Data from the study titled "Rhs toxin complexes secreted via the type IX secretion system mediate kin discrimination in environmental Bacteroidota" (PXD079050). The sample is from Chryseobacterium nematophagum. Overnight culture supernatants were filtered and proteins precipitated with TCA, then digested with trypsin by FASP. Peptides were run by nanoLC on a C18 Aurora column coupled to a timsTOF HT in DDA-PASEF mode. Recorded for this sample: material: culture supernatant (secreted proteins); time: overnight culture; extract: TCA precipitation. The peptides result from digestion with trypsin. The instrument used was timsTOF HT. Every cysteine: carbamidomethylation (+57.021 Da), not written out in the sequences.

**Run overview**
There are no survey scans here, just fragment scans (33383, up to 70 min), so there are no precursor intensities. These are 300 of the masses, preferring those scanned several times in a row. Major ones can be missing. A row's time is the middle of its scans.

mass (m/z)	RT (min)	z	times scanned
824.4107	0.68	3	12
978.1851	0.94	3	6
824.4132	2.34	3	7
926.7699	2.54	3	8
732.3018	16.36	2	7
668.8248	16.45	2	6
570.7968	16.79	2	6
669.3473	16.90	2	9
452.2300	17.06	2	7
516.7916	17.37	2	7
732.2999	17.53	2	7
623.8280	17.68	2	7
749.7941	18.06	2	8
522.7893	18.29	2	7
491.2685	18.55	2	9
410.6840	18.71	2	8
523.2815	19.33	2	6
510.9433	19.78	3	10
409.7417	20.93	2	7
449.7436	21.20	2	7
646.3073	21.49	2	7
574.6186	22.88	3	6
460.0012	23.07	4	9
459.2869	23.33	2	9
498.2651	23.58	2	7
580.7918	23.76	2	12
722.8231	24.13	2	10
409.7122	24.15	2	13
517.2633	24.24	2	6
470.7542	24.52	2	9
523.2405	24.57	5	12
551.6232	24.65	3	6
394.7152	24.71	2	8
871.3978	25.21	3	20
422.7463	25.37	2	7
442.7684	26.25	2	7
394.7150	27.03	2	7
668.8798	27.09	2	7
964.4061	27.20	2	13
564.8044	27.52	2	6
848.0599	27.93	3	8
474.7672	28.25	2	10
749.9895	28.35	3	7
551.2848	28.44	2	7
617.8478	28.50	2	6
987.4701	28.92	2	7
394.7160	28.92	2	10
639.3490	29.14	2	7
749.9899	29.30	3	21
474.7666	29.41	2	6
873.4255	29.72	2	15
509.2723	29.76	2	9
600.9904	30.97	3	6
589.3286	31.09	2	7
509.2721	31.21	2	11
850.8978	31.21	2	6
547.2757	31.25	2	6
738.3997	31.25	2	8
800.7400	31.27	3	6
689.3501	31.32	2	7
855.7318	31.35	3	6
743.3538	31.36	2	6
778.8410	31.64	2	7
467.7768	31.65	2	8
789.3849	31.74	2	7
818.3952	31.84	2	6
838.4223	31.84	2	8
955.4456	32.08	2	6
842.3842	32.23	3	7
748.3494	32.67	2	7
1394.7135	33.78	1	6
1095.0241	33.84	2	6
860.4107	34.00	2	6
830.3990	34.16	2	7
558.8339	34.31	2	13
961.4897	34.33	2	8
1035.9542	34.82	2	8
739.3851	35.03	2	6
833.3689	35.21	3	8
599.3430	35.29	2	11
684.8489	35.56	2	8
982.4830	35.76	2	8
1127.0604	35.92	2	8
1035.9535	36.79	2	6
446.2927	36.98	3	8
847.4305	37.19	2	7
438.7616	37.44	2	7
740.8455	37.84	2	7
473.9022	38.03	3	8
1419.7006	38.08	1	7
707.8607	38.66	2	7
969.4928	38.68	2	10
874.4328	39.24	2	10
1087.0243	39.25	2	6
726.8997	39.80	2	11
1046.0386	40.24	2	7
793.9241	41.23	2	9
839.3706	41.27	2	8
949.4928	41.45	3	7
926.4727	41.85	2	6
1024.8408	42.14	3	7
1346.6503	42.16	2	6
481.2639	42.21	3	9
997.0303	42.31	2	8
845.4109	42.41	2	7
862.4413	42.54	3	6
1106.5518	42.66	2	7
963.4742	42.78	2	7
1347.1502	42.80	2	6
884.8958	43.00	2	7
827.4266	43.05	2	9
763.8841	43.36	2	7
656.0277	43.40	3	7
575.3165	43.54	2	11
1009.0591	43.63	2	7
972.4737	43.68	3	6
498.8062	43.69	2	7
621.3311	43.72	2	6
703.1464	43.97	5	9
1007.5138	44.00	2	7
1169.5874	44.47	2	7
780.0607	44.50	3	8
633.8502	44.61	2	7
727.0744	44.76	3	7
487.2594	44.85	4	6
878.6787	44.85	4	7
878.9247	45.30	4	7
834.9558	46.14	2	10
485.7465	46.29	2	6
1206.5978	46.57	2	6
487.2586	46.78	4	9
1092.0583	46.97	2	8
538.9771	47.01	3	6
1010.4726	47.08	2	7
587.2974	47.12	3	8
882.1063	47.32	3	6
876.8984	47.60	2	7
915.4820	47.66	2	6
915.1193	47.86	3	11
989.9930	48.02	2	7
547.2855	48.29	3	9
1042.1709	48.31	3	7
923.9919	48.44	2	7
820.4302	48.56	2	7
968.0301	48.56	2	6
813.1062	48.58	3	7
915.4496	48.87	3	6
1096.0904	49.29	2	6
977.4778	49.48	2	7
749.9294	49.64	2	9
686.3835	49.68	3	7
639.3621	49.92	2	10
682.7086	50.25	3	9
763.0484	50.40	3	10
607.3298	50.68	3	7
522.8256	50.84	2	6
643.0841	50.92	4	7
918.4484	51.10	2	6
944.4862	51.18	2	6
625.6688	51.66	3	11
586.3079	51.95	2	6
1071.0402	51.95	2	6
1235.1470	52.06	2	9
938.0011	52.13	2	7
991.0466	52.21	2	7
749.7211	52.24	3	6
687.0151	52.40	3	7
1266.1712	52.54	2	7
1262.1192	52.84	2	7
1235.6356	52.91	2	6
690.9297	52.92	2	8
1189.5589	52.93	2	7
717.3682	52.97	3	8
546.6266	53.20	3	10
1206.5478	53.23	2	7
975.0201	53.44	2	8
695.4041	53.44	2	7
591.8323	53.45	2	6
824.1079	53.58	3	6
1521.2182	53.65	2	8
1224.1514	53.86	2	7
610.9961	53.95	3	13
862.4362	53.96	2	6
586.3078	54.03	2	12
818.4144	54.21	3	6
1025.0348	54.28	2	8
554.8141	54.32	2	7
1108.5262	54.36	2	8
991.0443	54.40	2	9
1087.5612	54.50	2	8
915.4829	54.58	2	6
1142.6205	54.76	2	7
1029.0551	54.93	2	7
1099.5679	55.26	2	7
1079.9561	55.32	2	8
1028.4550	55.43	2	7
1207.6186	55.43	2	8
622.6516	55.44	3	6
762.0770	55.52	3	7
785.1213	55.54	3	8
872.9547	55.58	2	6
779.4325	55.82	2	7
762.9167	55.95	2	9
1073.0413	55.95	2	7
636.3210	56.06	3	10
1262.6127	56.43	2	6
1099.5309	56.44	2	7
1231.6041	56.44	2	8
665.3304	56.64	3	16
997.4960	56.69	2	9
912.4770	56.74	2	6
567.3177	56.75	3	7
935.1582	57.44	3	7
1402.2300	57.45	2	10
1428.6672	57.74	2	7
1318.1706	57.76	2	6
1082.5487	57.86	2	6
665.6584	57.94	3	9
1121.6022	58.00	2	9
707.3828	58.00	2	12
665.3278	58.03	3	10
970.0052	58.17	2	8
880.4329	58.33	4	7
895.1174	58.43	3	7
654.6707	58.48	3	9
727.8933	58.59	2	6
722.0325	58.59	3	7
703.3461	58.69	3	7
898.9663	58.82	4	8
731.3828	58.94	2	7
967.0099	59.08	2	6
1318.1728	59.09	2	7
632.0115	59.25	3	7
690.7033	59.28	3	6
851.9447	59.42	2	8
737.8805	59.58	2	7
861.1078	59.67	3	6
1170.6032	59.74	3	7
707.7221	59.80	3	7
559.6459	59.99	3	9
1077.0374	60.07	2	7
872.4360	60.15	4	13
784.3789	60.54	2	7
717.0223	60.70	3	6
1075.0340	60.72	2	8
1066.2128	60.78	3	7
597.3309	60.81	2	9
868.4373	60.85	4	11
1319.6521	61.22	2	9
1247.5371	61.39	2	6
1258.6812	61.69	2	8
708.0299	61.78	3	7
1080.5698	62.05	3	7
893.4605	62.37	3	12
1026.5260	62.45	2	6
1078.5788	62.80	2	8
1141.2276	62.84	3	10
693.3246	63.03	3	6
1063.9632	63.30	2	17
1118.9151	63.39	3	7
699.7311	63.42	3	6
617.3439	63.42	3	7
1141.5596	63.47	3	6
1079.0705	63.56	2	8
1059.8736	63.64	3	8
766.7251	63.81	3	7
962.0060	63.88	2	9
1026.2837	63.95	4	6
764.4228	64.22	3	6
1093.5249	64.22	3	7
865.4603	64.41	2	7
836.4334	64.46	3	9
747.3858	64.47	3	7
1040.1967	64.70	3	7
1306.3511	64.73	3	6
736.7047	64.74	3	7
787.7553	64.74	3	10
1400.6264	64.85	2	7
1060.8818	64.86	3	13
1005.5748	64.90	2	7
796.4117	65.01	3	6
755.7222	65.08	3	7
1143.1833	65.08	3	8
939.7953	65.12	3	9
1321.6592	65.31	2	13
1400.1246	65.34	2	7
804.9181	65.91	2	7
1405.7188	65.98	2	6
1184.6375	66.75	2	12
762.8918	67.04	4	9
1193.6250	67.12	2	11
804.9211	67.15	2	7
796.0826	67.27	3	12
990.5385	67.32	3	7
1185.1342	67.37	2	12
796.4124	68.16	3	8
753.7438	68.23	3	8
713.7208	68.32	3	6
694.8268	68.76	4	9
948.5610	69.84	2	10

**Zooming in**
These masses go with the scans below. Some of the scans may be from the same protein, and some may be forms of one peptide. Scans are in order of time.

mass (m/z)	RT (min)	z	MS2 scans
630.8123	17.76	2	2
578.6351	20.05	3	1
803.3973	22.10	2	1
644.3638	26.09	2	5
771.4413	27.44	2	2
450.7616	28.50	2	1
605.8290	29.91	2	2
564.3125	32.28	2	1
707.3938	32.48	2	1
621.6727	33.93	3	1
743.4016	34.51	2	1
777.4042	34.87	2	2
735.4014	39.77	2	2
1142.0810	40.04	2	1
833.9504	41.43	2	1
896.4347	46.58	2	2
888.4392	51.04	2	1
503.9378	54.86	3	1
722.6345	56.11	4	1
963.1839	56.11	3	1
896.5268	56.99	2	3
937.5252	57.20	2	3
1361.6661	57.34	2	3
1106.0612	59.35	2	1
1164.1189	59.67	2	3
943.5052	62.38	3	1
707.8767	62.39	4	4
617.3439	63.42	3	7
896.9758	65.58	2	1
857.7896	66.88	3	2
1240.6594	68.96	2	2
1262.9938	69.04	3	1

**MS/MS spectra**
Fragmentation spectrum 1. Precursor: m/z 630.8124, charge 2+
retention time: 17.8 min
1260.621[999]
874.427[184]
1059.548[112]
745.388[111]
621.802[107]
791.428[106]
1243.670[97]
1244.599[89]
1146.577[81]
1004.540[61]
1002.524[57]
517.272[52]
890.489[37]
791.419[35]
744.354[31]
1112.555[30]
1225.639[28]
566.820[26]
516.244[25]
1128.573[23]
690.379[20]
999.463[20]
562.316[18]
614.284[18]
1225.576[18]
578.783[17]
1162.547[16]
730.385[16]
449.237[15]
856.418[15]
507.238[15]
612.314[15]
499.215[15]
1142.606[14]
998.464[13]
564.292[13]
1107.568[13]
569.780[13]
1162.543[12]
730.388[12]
Peak annotations:
m/z 499.215: b5-NH3
m/z 516.244: b5
m/z 517.272: y4
m/z 614.284: y5-H2O
m/z 621.802: precursor-H2O 2+
m/z 744.354: b7
m/z 745.388: y6
m/z 856.418: y7-H2O
m/z 874.427: y7
m/z 1002.524: y8
m/z 1059.548: y9
m/z 1128.573: y10-H2O
m/z 1146.577: y10
m/z 1260.621: precursor
Best hit: NSGKEIDEVNR
Probability correct: 99%
Other possibilities: -
Likely co-fragmented peptide: EKNVTQINTSK [z=2] - y4 449.237, y6 690.379, y7 791.428, y9 1004.540

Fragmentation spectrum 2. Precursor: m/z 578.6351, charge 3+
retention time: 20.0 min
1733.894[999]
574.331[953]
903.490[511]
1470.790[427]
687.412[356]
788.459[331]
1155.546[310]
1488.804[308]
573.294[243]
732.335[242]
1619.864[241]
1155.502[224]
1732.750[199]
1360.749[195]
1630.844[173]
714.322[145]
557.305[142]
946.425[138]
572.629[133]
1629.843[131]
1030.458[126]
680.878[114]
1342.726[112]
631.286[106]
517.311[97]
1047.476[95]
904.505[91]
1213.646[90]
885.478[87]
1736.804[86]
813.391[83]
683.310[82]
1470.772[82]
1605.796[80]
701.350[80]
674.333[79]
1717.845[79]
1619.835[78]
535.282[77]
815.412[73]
Peak annotations:
m/z 517.311: y4
m/z 557.305: y5-NH3
m/z 572.629: precursor-H2O 3+
m/z 574.331: y5
m/z 631.286: b5
m/z 680.878: y12 2+
m/z 687.412: y6
m/z 714.322: b6-H2O
m/z 732.335: b6
m/z 788.459: y7
m/z 813.391: b7-H2O
m/z 885.478: y8-H2O
m/z 903.490: y8
m/z 946.425: b8
m/z 1030.458: b9-NH3
m/z 1047.476: b9
m/z 1342.726: y12-H2O
m/z 1360.749: y12
m/z 1470.790: y13-H2O
m/z 1488.804: y13
m/z 1619.835: y14
m/z 1733.894: precursor
Best hit: NMQKETVDTLGNQKK
Probability correct: 99%
Other possibilities: -

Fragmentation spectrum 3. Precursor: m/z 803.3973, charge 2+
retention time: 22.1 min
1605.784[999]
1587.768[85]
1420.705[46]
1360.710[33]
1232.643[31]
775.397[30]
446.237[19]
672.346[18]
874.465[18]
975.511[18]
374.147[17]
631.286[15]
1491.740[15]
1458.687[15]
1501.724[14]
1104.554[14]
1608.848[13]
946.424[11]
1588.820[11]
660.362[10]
Against scan 2, the neutral mass is about 128.10 Da lighter. Shared peaks include scan 2's b5 and b8. Shifted by that mass: that scan's y5 to 446.237 (y4 here), y7 to 660.362 (y6 here), y8 to 775.397 (y7 here), y12 to 1232.643 (y11 here), y13 to 1360.710 (y12 here).
Peak annotations:
m/z 374.147: b3
m/z 446.237: y4
m/z 631.286: b5
m/z 660.362: y6
m/z 672.346: y12-NH3 2+
m/z 775.397: y7
m/z 874.465: y8
m/z 946.424: b8
m/z 975.511: y9
m/z 1104.554: y10
m/z 1232.643: y11
m/z 1360.710: y12
m/z 1491.740: y13
m/z 1605.784: precursor
Best hit: NMQKETVDTLGNQK
Probability correct: 99%
Other possibilities: -

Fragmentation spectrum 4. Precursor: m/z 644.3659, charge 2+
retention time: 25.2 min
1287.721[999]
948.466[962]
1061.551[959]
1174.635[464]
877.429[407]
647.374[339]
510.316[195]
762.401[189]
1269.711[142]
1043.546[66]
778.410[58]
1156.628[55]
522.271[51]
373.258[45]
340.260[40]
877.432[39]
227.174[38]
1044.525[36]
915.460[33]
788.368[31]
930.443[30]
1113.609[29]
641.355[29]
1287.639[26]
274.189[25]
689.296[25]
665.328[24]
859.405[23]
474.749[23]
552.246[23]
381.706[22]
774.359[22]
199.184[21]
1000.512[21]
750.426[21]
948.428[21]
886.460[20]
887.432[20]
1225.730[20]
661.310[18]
Peak annotations:
m/z 199.184: a2
m/z 227.174: b2
m/z 274.189: y2
m/z 340.260: b3
m/z 373.258: y3
m/z 381.706: y6 2+
m/z 510.316: y4
m/z 522.271: y9-H2O 2+
m/z 641.355: b6
m/z 647.374: y5
m/z 762.401: y6
m/z 778.410: b7
m/z 877.429: y7
m/z 948.466: y8
m/z 1043.546: y9-H2O
m/z 1044.525: y9-NH3
m/z 1061.551: y9
m/z 1113.609: b10
m/z 1156.628: y10-H2O
m/z 1174.635: y10
m/z 1287.721: precursor
Best hit: ILIADDHHVVR
Probability correct: 99%
Other possibilities: -

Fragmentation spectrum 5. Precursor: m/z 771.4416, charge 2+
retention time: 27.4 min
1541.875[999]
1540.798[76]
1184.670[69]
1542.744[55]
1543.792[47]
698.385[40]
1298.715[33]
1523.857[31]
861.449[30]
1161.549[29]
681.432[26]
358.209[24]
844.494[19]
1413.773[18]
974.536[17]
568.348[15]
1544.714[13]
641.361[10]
Peak annotations:
m/z 358.209: b4
m/z 568.348: b6
m/z 641.361: y6
m/z 681.432: b7
m/z 698.385: y7
m/z 844.494: b8
m/z 861.449: y8
m/z 974.536: y9
m/z 1184.670: y11
m/z 1298.715: b13
m/z 1413.773: y14
m/z 1541.875: precursor
Best hit: KTGAPIIYGPTAQPK
Probability correct: 99%
Other possibilities: -

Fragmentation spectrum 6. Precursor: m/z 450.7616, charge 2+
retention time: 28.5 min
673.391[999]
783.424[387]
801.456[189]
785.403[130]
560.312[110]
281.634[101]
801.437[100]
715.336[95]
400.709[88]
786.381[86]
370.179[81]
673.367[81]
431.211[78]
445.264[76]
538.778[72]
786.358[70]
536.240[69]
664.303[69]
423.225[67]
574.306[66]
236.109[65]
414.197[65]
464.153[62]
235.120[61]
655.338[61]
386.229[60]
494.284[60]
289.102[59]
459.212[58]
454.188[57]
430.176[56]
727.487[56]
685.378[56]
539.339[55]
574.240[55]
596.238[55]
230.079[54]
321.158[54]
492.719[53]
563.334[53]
Peak annotations:
m/z 414.197: int. LNDA
m/z 560.312: y5
m/z 673.391: y6
m/z 783.424: y7-H2O
m/z 801.437: y7
Best hit: VQLNDALK
Probability correct: 45%
Other possibilities: -

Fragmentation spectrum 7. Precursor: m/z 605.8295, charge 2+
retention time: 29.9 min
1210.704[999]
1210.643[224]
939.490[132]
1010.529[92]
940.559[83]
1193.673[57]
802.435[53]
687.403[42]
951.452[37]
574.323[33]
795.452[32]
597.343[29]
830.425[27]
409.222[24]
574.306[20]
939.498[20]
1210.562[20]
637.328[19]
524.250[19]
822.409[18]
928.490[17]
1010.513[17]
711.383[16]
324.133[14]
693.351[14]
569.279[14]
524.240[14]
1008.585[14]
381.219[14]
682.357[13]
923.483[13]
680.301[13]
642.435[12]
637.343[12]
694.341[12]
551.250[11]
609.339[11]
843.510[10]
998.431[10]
Peak annotations:
m/z 324.133: int. AHD
m/z 409.222: b4
m/z 524.250: b5
m/z 574.323: y5
m/z 609.339: a6
m/z 637.328: b6
m/z 687.403: y6
m/z 694.341: b7
m/z 802.435: y7
m/z 822.409: b8
m/z 939.490: y8
m/z 951.452: b9
m/z 1010.529: y9
m/z 1210.643: precursor
Best hit: SLAHDIGQELK
Probability correct: 99%
Other possibilities: -

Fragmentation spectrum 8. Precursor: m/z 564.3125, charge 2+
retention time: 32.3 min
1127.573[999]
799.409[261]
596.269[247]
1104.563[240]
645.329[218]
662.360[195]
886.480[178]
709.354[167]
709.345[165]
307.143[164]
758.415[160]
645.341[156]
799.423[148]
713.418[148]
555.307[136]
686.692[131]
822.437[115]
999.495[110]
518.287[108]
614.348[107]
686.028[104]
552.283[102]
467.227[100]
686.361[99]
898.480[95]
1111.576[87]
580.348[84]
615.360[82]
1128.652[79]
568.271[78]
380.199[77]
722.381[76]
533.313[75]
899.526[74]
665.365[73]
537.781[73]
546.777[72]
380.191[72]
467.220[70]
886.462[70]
Peak annotations:
m/z 555.307: precursor-H2O 2+
m/z 645.329: y5
m/z 758.415: y6
m/z 886.480: y8
Best hit: QLGALNDLQR
Probability correct: 90%
Other possibilities: -

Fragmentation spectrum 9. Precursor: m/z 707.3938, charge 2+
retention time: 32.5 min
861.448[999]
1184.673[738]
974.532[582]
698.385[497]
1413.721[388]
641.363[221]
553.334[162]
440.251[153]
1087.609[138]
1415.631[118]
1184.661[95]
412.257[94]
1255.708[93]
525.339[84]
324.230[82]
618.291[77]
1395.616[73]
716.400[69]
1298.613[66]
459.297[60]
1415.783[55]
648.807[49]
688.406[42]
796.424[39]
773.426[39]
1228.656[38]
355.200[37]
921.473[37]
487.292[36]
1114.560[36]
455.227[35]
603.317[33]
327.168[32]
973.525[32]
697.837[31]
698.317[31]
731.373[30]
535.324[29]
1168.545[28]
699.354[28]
Compared with scan 5, the neutral mass is about 128.10 Da lighter. Recurring here: scan 5's y6, y7, y8, y9 and y11. Shifted by that mass: scan 5's b6 to 440.251 (b5 here), b7 to 553.334 (b6 here), b8 to 716.400 (b7 here).
Peak annotations:
m/z 324.230: int. PII
m/z 327.168: b4
m/z 355.200: y3-NH3
m/z 412.257: a5
m/z 440.251: b5
m/z 487.292: int. PIIY
m/z 525.339: a6
m/z 535.324: b6-H2O
m/z 553.334: b6
m/z 641.363: y6
m/z 688.406: a7
m/z 698.385: y7
m/z 716.400: b7
m/z 773.426: b8
m/z 861.448: y8
m/z 974.532: y9
m/z 1087.609: y10
m/z 1184.661: y11
m/z 1255.708: y12
Best hit: TGAPIIYGPTAQPK
Probability correct: 99%
Other possibilities: -

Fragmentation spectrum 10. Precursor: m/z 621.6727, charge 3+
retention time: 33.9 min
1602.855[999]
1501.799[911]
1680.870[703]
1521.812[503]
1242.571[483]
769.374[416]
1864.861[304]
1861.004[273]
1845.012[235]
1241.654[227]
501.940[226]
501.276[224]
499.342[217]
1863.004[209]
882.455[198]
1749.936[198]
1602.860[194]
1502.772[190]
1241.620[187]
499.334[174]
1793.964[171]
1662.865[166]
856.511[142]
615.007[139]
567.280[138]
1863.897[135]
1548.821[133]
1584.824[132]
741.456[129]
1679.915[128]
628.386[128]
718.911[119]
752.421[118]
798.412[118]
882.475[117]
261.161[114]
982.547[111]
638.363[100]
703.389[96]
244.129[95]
Peak annotations:
m/z 261.161: b2
m/z 499.334: y4
m/z 501.276: y12 3+
m/z 628.386: y5
m/z 638.363: y10 2+
m/z 741.456: y6
m/z 1501.799: y12
m/z 1584.824: y13-H2O
m/z 1602.855: y13
m/z 1749.936: y14
m/z 1863.004: precursor
Best hit: LFTPEEYKNLEPVKR
Probability correct: 99%
Other possibilities: -

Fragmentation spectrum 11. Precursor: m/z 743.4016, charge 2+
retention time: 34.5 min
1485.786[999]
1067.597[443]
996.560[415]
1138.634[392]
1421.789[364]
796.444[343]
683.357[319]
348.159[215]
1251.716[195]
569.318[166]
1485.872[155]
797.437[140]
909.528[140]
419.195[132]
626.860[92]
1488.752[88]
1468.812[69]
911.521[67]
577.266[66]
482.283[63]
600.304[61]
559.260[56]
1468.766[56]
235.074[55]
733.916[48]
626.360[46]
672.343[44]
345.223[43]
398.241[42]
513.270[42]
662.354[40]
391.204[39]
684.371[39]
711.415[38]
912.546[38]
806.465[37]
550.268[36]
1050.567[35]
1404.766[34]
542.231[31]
Peak annotations:
m/z 235.074: b2
m/z 345.223: y3
m/z 348.159: b3
m/z 391.204: a4
m/z 419.195: b4
m/z 482.283: y4
m/z 513.270: b6-CH4SO
m/z 559.260: b6-H2O
m/z 569.318: y5
m/z 577.266: b6
m/z 626.360: y12 2+
m/z 672.343: b7-H2O
m/z 683.357: y6
m/z 796.444: y7
m/z 909.528: y8
m/z 996.560: y9
m/z 1050.567: y10-NH3
m/z 1067.597: y10
m/z 1138.634: y11
m/z 1251.716: y12
m/z 1485.786: precursor
Best hit: SM[Oxidation]IAASILNSHGIR
Probability correct: 99%
Other possibilities: -

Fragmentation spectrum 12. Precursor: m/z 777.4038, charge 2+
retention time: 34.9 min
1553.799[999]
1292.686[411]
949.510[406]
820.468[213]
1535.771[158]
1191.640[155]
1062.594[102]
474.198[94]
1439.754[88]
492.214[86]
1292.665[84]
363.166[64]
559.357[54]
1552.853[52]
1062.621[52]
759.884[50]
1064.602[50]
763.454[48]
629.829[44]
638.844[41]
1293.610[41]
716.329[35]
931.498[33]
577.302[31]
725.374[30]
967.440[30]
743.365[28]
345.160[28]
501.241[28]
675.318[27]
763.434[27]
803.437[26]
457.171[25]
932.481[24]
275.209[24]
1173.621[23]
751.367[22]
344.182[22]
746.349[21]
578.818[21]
Peak annotations:
m/z 275.209: y2
m/z 344.182: int. TEI
m/z 345.160: b3-H2O
m/z 363.166: b3
m/z 474.198: b4-H2O
m/z 492.214: b4
m/z 559.357: y5
m/z 716.329: b6-H2O
m/z 763.454: y7
m/z 803.437: y8-NH3
m/z 820.468: y8
m/z 931.498: y9-H2O
m/z 932.481: y9-NH3
m/z 949.510: y9
m/z 1062.594: y10
m/z 1173.621: y11-H2O
m/z 1191.640: y11
m/z 1292.686: y12
m/z 1439.754: y13
m/z 1553.799: precursor
Best hit: NFTEIEGGFNGIKK
Probability correct: 99%
Other possibilities: -

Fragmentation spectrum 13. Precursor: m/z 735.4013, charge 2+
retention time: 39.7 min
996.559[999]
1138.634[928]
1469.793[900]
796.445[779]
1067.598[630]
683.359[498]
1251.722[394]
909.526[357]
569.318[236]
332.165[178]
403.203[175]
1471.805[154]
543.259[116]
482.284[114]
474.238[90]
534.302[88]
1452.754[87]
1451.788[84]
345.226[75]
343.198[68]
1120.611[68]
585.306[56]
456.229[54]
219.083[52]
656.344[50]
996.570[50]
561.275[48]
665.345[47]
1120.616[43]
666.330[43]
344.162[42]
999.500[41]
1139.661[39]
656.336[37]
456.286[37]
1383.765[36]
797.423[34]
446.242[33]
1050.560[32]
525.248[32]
Relative to scan 11, this peptide measures about 16.00 Da lighter. Recurring here: that scan's y5, y6, y7, y8, y9, y10, y11 and y12. Shifted by that mass: that scan's b3 to 332.165, b4 to 403.203, b6 to 561.275.
Peak annotations:
m/z 219.083: b2
m/z 332.165: b3
m/z 343.198: int. IAAS
m/z 345.226: y3
m/z 403.203: b4
m/z 446.242: a5
m/z 456.229: b5-H2O
m/z 474.238: b5
m/z 482.284: y4
m/z 534.302: y10 2+
m/z 543.259: b6-H2O
m/z 561.275: b6
m/z 569.318: y5
m/z 656.344: b7-H2O
m/z 665.345: y6-H2O
m/z 666.330: y6-NH3
m/z 683.359: y6
m/z 796.445: y7
m/z 909.526: y8
m/z 996.559: y9
m/z 1050.560: y10-NH3
m/z 1067.598: y10
m/z 1120.616: y11-H2O
m/z 1138.634: y11
m/z 1251.722: y12
m/z 1469.793: precursor
Best hit: SMIAASILNSHGIR
Probability correct: 99%
Other possibilities: -

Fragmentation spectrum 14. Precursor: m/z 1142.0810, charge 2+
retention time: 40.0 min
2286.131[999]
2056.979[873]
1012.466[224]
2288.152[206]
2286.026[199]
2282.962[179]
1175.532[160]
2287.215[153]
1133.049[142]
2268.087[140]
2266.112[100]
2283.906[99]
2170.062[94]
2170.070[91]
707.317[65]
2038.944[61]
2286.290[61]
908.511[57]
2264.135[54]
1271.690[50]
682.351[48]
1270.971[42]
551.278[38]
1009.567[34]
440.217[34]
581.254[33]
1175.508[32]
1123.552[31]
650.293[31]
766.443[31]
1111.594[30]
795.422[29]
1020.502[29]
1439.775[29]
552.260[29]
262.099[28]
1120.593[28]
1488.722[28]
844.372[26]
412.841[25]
Peak annotations:
m/z 440.217: int. PLND
m/z 650.293: y7
m/z 707.317: y8
m/z 795.422: b7
m/z 844.372: y9
m/z 908.511: b8
m/z 1009.567: b9
m/z 1012.466: y11
m/z 1175.532: y12
m/z 1271.690: b11
m/z 1439.775: b13
m/z 1488.722: y15
m/z 2038.944: y20-H2O
m/z 2056.979: y20
m/z 2170.062: y21
Best hit: IIPLNDEITVYPAHGAGSACGK
Probability correct: 90%
Other possibilities: -

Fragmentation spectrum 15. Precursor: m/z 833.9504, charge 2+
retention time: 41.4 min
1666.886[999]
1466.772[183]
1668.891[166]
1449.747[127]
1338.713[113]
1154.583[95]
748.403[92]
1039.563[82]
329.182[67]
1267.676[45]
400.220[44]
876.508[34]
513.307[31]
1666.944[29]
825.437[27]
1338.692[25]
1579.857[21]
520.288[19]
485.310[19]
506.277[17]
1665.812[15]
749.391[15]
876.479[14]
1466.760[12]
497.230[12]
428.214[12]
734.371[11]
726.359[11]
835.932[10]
Peak annotations:
m/z 329.182: b3
m/z 400.220: b4
m/z 428.214: int. QALD
m/z 485.310: a5
m/z 506.277: y4
m/z 513.307: b5
m/z 520.288: y8 2+
m/z 748.403: y6
m/z 825.437: precursor-NH3 2+
m/z 876.508: y7
m/z 1039.563: y8
m/z 1154.583: y9
m/z 1267.676: y10
m/z 1338.713: y11
m/z 1449.747: y12-NH3
m/z 1466.772: y12
m/z 1579.857: y13
m/z 1666.886: precursor
Best hit: SIQALDYKELTMVR
Probability correct: 99%
Other possibilities: -

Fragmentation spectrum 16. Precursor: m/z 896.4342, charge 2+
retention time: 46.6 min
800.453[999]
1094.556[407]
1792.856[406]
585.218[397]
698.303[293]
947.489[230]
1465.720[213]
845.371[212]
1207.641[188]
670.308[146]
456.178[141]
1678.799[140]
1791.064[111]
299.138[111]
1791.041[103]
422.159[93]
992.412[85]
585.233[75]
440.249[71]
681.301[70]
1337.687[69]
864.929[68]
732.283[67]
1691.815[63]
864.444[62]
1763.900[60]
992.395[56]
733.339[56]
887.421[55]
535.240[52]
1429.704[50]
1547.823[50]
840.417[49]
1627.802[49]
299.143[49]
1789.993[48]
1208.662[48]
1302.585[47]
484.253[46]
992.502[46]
Peak annotations:
m/z 299.138: a2
m/z 422.159: int. YEE
m/z 456.178: b3
m/z 535.240: int. YEEI
m/z 585.218: b4
m/z 670.308: a5
m/z 698.303: b5
m/z 800.453: y7
m/z 845.371: b6
m/z 887.421: precursor-H2O 2+
m/z 947.489: y8
m/z 992.412: b7
m/z 1094.556: y9
m/z 1207.641: y10
m/z 1465.720: y12
Best hit: YYEEIFM[Oxidation]PNSELIK
Probability correct: 90%
Other possibilities: -

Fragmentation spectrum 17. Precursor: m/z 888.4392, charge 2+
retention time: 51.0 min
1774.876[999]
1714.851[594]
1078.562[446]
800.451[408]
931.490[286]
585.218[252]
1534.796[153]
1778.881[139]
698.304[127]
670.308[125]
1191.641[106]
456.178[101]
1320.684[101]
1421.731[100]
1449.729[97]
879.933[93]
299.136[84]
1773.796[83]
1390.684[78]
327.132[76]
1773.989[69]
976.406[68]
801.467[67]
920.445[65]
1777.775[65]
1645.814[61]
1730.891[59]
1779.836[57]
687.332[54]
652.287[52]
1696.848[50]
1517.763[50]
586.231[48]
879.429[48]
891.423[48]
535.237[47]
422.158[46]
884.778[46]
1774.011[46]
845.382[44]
Compared with scan 16, the neutral mass is about 15.99 Da lighter. The peaks in common include scan 16's b3, b4, b5 and y7. Shifted by that mass: scan 16's b7 to 976.406, y8 to 931.490, y9 to 1078.562, y10 to 1191.641, y12 to 1449.729.
Peak annotations:
m/z 299.136: a2
m/z 327.132: b2
m/z 422.158: int. YEE
m/z 456.178: b3
m/z 535.237: int. YEEI
m/z 585.218: b4
m/z 670.308: a5
m/z 698.304: b5
m/z 800.451: y7
m/z 879.429: precursor-H2O 2+
m/z 879.933: precursor-H2O 2+ M+1
m/z 931.490: y8
m/z 976.406: b7
m/z 1078.562: y9
m/z 1191.641: y10
m/z 1320.684: y11
m/z 1449.729: y12
Best hit: YYEEIFMPNSELIK
Probability correct: 90%
Other possibilities: -

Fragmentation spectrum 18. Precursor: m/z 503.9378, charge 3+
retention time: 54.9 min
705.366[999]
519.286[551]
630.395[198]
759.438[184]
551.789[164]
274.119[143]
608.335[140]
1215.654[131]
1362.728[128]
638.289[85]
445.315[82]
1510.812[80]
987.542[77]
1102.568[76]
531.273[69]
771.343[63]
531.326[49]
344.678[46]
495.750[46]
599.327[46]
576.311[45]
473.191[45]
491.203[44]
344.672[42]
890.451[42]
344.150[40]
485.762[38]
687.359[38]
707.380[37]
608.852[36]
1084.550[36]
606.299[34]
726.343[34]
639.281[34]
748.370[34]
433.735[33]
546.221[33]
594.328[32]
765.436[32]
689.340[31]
Peak annotations:
m/z 445.315: y4
m/z 473.191: int. DDLE
m/z 485.762: y9-NH3 2+
m/z 551.789: y10 2+
m/z 599.327: y11-H2O 2+
m/z 608.335: y11 2+
m/z 630.395: y6
m/z 638.289: b5
m/z 759.438: y7
m/z 987.542: y9
m/z 1084.550: y10-H2O
m/z 1102.568: y10
m/z 1215.654: y11
m/z 1362.728: y12
Best hit: FFLDDLENALGKK
Probability correct: 99%
Other possibilities: -

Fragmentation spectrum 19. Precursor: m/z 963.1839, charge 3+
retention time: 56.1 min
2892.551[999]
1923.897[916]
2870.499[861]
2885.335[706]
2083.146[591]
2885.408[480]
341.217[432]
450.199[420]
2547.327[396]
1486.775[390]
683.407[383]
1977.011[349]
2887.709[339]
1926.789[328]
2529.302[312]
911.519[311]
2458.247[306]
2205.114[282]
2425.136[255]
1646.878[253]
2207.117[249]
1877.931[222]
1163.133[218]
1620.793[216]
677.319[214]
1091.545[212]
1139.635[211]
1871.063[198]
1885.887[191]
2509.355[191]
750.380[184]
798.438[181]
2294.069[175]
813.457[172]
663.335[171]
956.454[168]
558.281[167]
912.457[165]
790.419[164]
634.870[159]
Peak annotations:
m/z 341.217: y3
m/z 450.199: b4
m/z 677.319: b6
m/z 683.407: y7
m/z 798.438: y8
m/z 911.519: y9
m/z 1139.635: y11
m/z 1163.133: y21 2+
m/z 1620.793: b14
m/z 1871.063: y17
m/z 1877.931: b16
m/z 1977.011: b17
m/z 2083.146: y19
m/z 2205.114: b19
m/z 2458.247: b22-H2O
m/z 2509.355: y23
m/z 2529.302: b23-H2O
m/z 2547.327: b23
Best hit: TNYALNQPDKQSFIKEVLDGLTAPPK
Probability correct: 99%
Other possibilities: -

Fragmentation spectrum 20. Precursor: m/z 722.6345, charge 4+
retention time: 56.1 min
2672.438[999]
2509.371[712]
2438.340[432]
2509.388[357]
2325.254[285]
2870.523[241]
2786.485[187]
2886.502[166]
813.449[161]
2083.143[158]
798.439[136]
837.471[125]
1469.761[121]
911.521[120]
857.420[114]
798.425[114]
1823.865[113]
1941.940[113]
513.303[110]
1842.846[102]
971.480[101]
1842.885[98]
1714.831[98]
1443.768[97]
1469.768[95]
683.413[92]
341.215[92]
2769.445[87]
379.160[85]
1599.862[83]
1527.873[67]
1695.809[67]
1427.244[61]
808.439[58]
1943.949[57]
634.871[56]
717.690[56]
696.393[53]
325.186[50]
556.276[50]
Same neutral mass as scan 19, at another charge and at about the same time. Recurring here: that scan's y3, y7, y8, y9, y19 and y23.
Peak annotations:
m/z 341.215: y3
m/z 379.160: b3
m/z 513.303: y5
m/z 556.276: int. PDKQS
m/z 683.413: y7
m/z 798.439: y8
m/z 813.449: y22 3+
m/z 911.521: y9
m/z 1527.873: y14
m/z 2083.143: y19
m/z 2325.254: y21
m/z 2438.340: y22
m/z 2509.371: y23
m/z 2672.438: y24
m/z 2769.445: y25-NH3
m/z 2786.485: y25
Best hit: TNYALNQPDKQSFIKEVLDGLTAPPK
Probability correct: 90%
Other possibilities: -

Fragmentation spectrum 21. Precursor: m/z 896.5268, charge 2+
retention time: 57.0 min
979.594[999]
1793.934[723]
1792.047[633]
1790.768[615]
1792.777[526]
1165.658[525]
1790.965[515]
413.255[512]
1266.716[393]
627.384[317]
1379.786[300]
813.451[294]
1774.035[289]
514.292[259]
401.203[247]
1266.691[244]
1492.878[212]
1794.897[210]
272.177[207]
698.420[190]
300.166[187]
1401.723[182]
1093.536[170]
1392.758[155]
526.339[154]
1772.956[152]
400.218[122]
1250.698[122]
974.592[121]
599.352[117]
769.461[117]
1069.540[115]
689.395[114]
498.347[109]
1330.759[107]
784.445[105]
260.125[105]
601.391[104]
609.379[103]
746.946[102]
Peak annotations: -
Best hit: unassigned

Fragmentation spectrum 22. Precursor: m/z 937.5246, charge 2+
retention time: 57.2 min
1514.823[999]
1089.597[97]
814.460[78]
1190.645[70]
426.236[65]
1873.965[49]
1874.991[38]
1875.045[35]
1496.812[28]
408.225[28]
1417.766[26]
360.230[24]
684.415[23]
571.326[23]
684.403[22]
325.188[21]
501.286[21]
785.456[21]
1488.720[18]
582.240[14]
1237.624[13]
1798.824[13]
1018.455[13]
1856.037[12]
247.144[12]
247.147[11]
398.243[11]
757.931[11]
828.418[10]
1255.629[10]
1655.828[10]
Peak annotations:
m/z 247.144: b2
m/z 325.188: int. IPGG
m/z 360.230: b3
m/z 426.236: int. PGGIT
m/z 571.326: b6
m/z 684.403: b7
m/z 785.456: b8
m/z 814.460: y15 2+
m/z 1089.597: y9
m/z 1190.645: y10
m/z 1255.629: b12-NH3
m/z 1417.766: y13
m/z 1496.812: y14-H2O
m/z 1514.823: y14
Best hit: FVIPGGITPEFNQTILK
Probability correct: 90%
Other possibilities: -

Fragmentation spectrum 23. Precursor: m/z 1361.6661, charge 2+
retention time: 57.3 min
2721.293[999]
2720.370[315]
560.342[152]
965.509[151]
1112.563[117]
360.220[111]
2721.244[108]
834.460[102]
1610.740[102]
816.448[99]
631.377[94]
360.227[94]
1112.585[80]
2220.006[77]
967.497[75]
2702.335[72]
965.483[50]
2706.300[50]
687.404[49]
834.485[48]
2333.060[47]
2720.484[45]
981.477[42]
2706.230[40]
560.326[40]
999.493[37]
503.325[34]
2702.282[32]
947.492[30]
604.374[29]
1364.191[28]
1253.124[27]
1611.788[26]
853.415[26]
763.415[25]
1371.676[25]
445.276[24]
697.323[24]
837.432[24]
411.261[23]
Peak annotations: -
Best hit: not identified
Some peaks fit a peptide that may have been co-isolated: ILYITTEMFPYQEDTNMATVVNK [z=2] - y3 360.227, b4 503.325, y5 560.342, b5 604.374, y6 631.377, b7 834.460, b9 1112.563

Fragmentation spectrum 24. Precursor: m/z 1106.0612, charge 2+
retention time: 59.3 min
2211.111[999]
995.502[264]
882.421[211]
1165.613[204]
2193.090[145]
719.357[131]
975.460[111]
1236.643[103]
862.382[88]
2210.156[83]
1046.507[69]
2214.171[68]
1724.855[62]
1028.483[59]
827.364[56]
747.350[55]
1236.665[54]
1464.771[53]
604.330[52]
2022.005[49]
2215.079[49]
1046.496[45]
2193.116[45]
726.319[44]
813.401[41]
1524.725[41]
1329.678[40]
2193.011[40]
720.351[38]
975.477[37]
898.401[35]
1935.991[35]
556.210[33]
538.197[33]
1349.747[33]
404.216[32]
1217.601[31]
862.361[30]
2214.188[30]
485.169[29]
Peak annotations:
m/z 404.216: y3
m/z 604.330: y5
m/z 719.357: y6
m/z 747.350: b7
m/z 862.382: b8
m/z 882.421: y7
m/z 975.460: b9
m/z 995.502: y8
m/z 1028.483: b10-H2O
m/z 1046.496: b10
m/z 1165.613: y10
m/z 1236.643: y11
m/z 1329.678: b13
m/z 1349.747: y12
m/z 1464.771: y13
m/z 1935.991: b18
m/z 2211.111: precursor
Best hit: STSLTQEDLAGILYDSLQEK
Probability correct: 99%
Other possibilities: -

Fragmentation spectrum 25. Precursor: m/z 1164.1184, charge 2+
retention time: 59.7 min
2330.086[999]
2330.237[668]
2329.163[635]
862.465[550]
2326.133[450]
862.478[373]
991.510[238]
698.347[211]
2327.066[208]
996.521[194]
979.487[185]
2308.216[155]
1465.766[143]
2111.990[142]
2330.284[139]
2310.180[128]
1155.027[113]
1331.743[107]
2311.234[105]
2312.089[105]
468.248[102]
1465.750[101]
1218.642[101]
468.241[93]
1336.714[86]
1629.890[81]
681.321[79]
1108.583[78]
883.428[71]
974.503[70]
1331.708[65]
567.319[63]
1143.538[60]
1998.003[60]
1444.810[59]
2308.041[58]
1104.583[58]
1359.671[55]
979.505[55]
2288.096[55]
Peak annotations:
m/z 468.248: y4
m/z 567.319: y5
m/z 681.321: b7-NH3
m/z 698.347: b7
m/z 862.465: y8
m/z 883.428: b9
m/z 979.487: b10-NH3
m/z 991.510: y9
m/z 996.521: b10
m/z 1104.583: y10
m/z 1218.642: y11
m/z 1331.708: y12
m/z 1336.714: b13
m/z 1444.810: y13
m/z 1465.766: b14
m/z 1629.890: y15
Best hit: GNGNLEIANILNLEPPTVGTYK
Probability correct: 90%
Other possibilities: -

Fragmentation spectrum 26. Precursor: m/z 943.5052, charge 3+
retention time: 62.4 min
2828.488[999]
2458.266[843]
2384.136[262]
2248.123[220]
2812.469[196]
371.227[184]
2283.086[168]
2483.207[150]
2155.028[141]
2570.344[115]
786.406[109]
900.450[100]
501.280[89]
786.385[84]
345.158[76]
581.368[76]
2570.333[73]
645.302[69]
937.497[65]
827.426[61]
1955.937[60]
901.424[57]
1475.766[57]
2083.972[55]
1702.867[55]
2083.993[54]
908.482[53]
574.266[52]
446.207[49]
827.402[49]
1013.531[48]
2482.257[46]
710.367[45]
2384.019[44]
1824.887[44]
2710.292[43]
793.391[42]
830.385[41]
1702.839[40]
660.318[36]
Peak annotations:
m/z 371.227: b3
m/z 581.368: b5
m/z 786.406: y7
m/z 900.450: y8
m/z 908.482: b15 2+
m/z 937.497: precursor-H2O 3+
m/z 1013.531: y9
m/z 1702.867: b14
m/z 2248.123: y19
m/z 2458.266: y21
m/z 2828.488: precursor
Best hit: EKIPLPQFQSLEEYIINSTIHSNK
Probability correct: 90%
Other possibilities: -

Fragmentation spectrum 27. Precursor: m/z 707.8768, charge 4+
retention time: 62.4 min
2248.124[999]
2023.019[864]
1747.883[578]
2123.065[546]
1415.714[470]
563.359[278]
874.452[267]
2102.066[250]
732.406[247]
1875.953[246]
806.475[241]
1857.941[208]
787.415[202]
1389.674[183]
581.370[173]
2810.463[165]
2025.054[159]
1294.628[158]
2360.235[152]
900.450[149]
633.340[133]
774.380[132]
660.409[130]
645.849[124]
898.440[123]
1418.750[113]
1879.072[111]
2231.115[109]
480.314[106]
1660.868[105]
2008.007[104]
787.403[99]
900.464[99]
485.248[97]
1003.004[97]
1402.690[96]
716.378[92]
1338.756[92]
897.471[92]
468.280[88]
The same neutral mass as scan 26, in a different charge state and at about the same time. Recurring here: scan 26's b5, y8 and y19.
Peak annotations:
m/z 468.280: b4
m/z 485.248: y4
m/z 563.359: b5-H2O
m/z 581.370: b5
m/z 660.409: b6-H2O
m/z 774.380: y13 2+
m/z 806.475: b7
m/z 874.452: y15 2+
m/z 900.450: y8
m/z 1003.004: y17-H2O 2+
m/z 1418.750: y12
m/z 1660.868: y14
m/z 1747.883: y15
m/z 1857.941: y16-H2O
m/z 1875.953: y16
m/z 2023.019: y17
m/z 2025.054: b17-H2O
m/z 2231.115: b19
m/z 2248.124: y19
Best hit: EKIPLPQFQSLEEYIINSTIHSNK
Probability correct: 90%
Other possibilities: -

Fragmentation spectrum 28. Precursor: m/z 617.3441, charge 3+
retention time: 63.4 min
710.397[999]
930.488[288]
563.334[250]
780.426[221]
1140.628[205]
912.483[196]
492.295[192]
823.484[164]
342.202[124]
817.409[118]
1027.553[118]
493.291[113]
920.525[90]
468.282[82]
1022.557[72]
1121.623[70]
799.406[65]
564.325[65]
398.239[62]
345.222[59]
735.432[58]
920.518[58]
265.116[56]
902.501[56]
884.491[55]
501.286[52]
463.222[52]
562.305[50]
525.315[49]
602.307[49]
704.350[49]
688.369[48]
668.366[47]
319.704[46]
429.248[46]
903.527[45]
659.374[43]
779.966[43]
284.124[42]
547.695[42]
Peak annotations:
m/z 265.116: a2
m/z 345.222: y3
m/z 429.248: int. PLFA
m/z 463.222: b4
m/z 468.282: int. LKPE
m/z 492.295: y4
m/z 562.305: b10-NH3 2+
m/z 563.334: y5
m/z 688.369: b6
m/z 710.397: y6
m/z 799.406: b7-H2O
m/z 817.409: b7
m/z 823.484: y7
m/z 902.501: a8
m/z 912.483: b8-H2O
m/z 920.525: y8
m/z 930.488: b8
m/z 1027.553: b9
m/z 1140.628: b10
Best hit: EYGLKPELPLFAFIGR
Probability correct: 99%
Other possibilities: -

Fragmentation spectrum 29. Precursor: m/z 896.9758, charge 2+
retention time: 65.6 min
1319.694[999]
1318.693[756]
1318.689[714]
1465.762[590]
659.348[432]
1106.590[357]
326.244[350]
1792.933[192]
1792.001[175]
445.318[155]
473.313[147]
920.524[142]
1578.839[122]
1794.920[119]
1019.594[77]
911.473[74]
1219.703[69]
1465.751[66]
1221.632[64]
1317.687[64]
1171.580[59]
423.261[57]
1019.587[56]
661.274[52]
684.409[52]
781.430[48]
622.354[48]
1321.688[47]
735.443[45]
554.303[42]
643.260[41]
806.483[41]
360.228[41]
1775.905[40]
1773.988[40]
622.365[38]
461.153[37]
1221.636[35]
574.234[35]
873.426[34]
Peak annotations:
m/z 574.234: b5
m/z 622.354: y5
m/z 643.260: b6-H2O
m/z 661.274: b6
m/z 735.443: y6
m/z 806.483: y7
m/z 873.426: b8
m/z 920.524: y8
m/z 1019.587: y9
m/z 1171.580: b11
m/z 1219.703: y11
m/z 1792.933: precursor
Best hit: LSDEESLVNAINTIFK
Probability correct: 90%
Other possibilities: -
Likely co-fragmented peptide: IVLFPNPVENMLYIK [z=2] - b3 326.244, y3 423.261, b4 473.313, b6 684.409, y6 781.430, y9 1106.590, y11 1317.687

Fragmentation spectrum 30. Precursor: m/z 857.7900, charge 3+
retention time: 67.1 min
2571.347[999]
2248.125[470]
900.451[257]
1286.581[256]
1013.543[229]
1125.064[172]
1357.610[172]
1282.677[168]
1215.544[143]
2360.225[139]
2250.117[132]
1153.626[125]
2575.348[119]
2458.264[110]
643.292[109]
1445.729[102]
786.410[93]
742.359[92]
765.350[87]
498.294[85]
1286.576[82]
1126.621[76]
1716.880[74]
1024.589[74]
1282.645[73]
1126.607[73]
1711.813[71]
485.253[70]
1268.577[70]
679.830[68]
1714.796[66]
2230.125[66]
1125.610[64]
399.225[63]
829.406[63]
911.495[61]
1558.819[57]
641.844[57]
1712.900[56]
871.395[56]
Against scan 27, the neutral mass is about 257.13 Da lighter. Shared peaks include scan 27's y4, y8 and y19.
Peak annotations:
m/z 485.253: y4
m/z 786.410: y7
m/z 900.451: y8
m/z 911.495: b8
m/z 1013.543: y9
m/z 1024.589: b9
m/z 1126.621: y10
m/z 1153.626: b10
m/z 1282.677: b11
m/z 1445.729: b12
m/z 1558.819: b13
m/z 2230.125: y19-H2O
m/z 2248.125: y19
m/z 2458.264: y21
m/z 2571.347: precursor
Best hit: IPLPQFQSLEEYIINSTIHSNK
Probability correct: 99%
Other possibilities: -

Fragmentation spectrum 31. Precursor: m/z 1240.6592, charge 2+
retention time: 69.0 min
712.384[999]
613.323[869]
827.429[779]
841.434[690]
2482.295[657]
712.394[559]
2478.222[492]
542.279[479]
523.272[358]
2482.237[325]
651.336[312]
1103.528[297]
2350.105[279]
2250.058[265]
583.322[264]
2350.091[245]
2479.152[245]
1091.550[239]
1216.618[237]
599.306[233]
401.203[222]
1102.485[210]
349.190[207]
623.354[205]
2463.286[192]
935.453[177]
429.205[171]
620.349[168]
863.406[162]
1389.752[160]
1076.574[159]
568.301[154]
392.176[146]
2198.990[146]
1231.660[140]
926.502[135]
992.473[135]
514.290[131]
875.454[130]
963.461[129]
Peak annotations:
m/z 620.349: b5
m/z 935.453: b8
m/z 963.461: y9
m/z 992.473: b9
m/z 1076.574: y10
m/z 1091.550: b10
m/z 1231.660: precursor-H2O 2+
m/z 1389.752: y13
Best hit: LLYMVDEAGVSLILSEEGLVSSR
Probability correct: 90%
Other possibilities: -

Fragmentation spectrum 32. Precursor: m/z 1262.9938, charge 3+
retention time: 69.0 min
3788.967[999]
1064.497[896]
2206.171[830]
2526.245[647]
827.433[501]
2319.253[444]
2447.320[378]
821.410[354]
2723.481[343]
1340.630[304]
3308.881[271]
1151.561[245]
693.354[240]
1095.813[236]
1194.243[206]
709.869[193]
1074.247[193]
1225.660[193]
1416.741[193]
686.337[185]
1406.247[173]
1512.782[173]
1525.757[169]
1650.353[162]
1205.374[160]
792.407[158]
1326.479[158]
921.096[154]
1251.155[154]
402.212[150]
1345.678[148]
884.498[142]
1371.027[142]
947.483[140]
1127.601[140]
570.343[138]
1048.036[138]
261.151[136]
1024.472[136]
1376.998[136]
Peak annotations:
m/z 261.151: y2
m/z 402.212: y8-H2O 2+
m/z 686.337: b6
m/z 693.354: y6
m/z 821.410: y8
m/z 1064.497: y10
m/z 1340.630: y12
m/z 2206.171: b19
m/z 2319.253: b20
m/z 2447.320: b21
m/z 2723.481: b23
Best hit: TIQEDVLIIIFSNYKEEVAIQYINEGADGFLNK
Probability correct: 90%
Other possibilities: -

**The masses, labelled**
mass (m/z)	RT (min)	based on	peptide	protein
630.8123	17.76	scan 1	NSGKEIDEVNR	MBL fold metallo-hydrolase (A0A3M7LD35)
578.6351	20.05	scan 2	NMQKETVDTLGNQKK	MBL fold metallo-hydrolase (A0A3M7LD35)
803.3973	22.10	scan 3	NMQKETVDTLGNQK	MBL fold metallo-hydrolase (A0A3M7LD35)
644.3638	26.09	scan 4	ILIADDHHVVR	DNA-binding response regulator (A0A3M7LAK0)
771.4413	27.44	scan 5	KTGAPIIYGPTAQPK	MBL fold metallo-hydrolase (A0A3M7LD35)
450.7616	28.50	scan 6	VQLNDALK (only a guess)	GerMN domain-containing protein (A0A3M7TJH3), if the peptide is right
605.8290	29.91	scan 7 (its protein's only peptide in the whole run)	SLAHDIGQELK	truB (rests on one peptide)
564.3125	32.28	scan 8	QLGALNDLQR	GreA/GreB family elongation factor (A0A3M7THF7)
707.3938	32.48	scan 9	TGAPIIYGPTAQPK	MBL fold metallo-hydrolase (A0A3M7LD35)
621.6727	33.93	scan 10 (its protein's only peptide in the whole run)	LFTPEEYKNLEPVKR	DUF779 domain-containing protein (A0A3M7LD66) (rests on one peptide)
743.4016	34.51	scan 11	SM[Oxidation]IAASILNSHGIR	MBL fold metallo-hydrolase (A0A3M7LD35)
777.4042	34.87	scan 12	NFTEIEGGFNGIKK	MBL fold metallo-hydrolase (A0A3M7LD35)
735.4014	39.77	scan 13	SMIAASILNSHGIR	MBL fold metallo-hydrolase (A0A3M7LD35)
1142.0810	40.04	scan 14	IIPLNDEITVYPAHGAGSACGK	MBL fold metallo-hydrolase (A0A3M7LD35)
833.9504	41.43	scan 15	SIQALDYKELTMVR	ATP-grasp domain-containing protein (A0A3M7L972)
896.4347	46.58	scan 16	YYEEIFM[Oxidation]PNSELIK	ATP-grasp domain-containing protein (A0A3M7L972)
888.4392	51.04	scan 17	YYEEIFMPNSELIK	ATP-grasp domain-containing protein (A0A3M7L972)
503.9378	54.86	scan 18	FFLDDLENALGKK	GerMN domain-containing protein (A0A3M7TJH3)
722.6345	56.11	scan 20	TNYALNQPDKQSFIKEVLDGLTAPPK	MBL fold metallo-hydrolase (A0A3M7LD35)
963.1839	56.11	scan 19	TNYALNQPDKQSFIKEVLDGLTAPPK	MBL fold metallo-hydrolase (A0A3M7LD35)
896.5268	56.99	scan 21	no label	-
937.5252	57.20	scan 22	FVIPGGITPEFNQTILK	ATP-grasp domain-containing protein (A0A3M7L972)
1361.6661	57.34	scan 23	no label	-
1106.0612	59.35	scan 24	STSLTQEDLAGILYDSLQEK	MBL fold metallo-hydrolase (A0A3M7LD35)
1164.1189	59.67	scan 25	GNGNLEIANILNLEPPTVGTYK	DNA-binding response regulator (A0A3M7LAK0)
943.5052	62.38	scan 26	EKIPLPQFQSLEEYIINSTIHSNK	ATP-grasp domain-containing protein (A0A3M7L972)
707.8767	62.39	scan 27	EKIPLPQFQSLEEYIINSTIHSNK	ATP-grasp domain-containing protein (A0A3M7L972)
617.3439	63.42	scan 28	EYGLKPELPLFAFIGR	glgA
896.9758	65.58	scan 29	LSDEESLVNAINTIFK	DNA-binding response regulator (A0A3M7LAK0)
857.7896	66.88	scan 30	IPLPQFQSLEEYIINSTIHSNK	ATP-grasp domain-containing protein (A0A3M7L972)
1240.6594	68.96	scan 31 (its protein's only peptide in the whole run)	LLYMVDEAGVSLILSEEGLVSSR	Amino acid adenylation domain-containing protein (A0A3M7L996) (rests on one peptide)
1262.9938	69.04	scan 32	TIQEDVLIIIFSNYKEEVAIQYINEGADGFLNK	DNA-binding response regulator (A0A3M7LAK0)

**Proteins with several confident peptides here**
- Scans 1, 2, 3, 5, 9, 11, 12, 13, 14, 19, 20 and 24: 10 peptides of MBL fold metallo-hydrolase (D1632_01375, A0A3M7LD35). These scans cover residues 69-83, 149-231, 352-362 and 426-453 of its 469 residues.
- Scans 4, 25, 29 and 32: 4 peptides of DNA-binding response regulator (D1632_06150, A0A3M7LAK0). These scans cover residues 5-15, 72-120 and 160-181 of its 204 residues.
- Scans 15, 16, 17, 22, 26, 27 and 30: 5 peptides of ATP-grasp domain-containing protein (D1632_06535, A0A3M7L972). These scans cover residues 50-66, 124-147 and 295-322 of its 328 residues.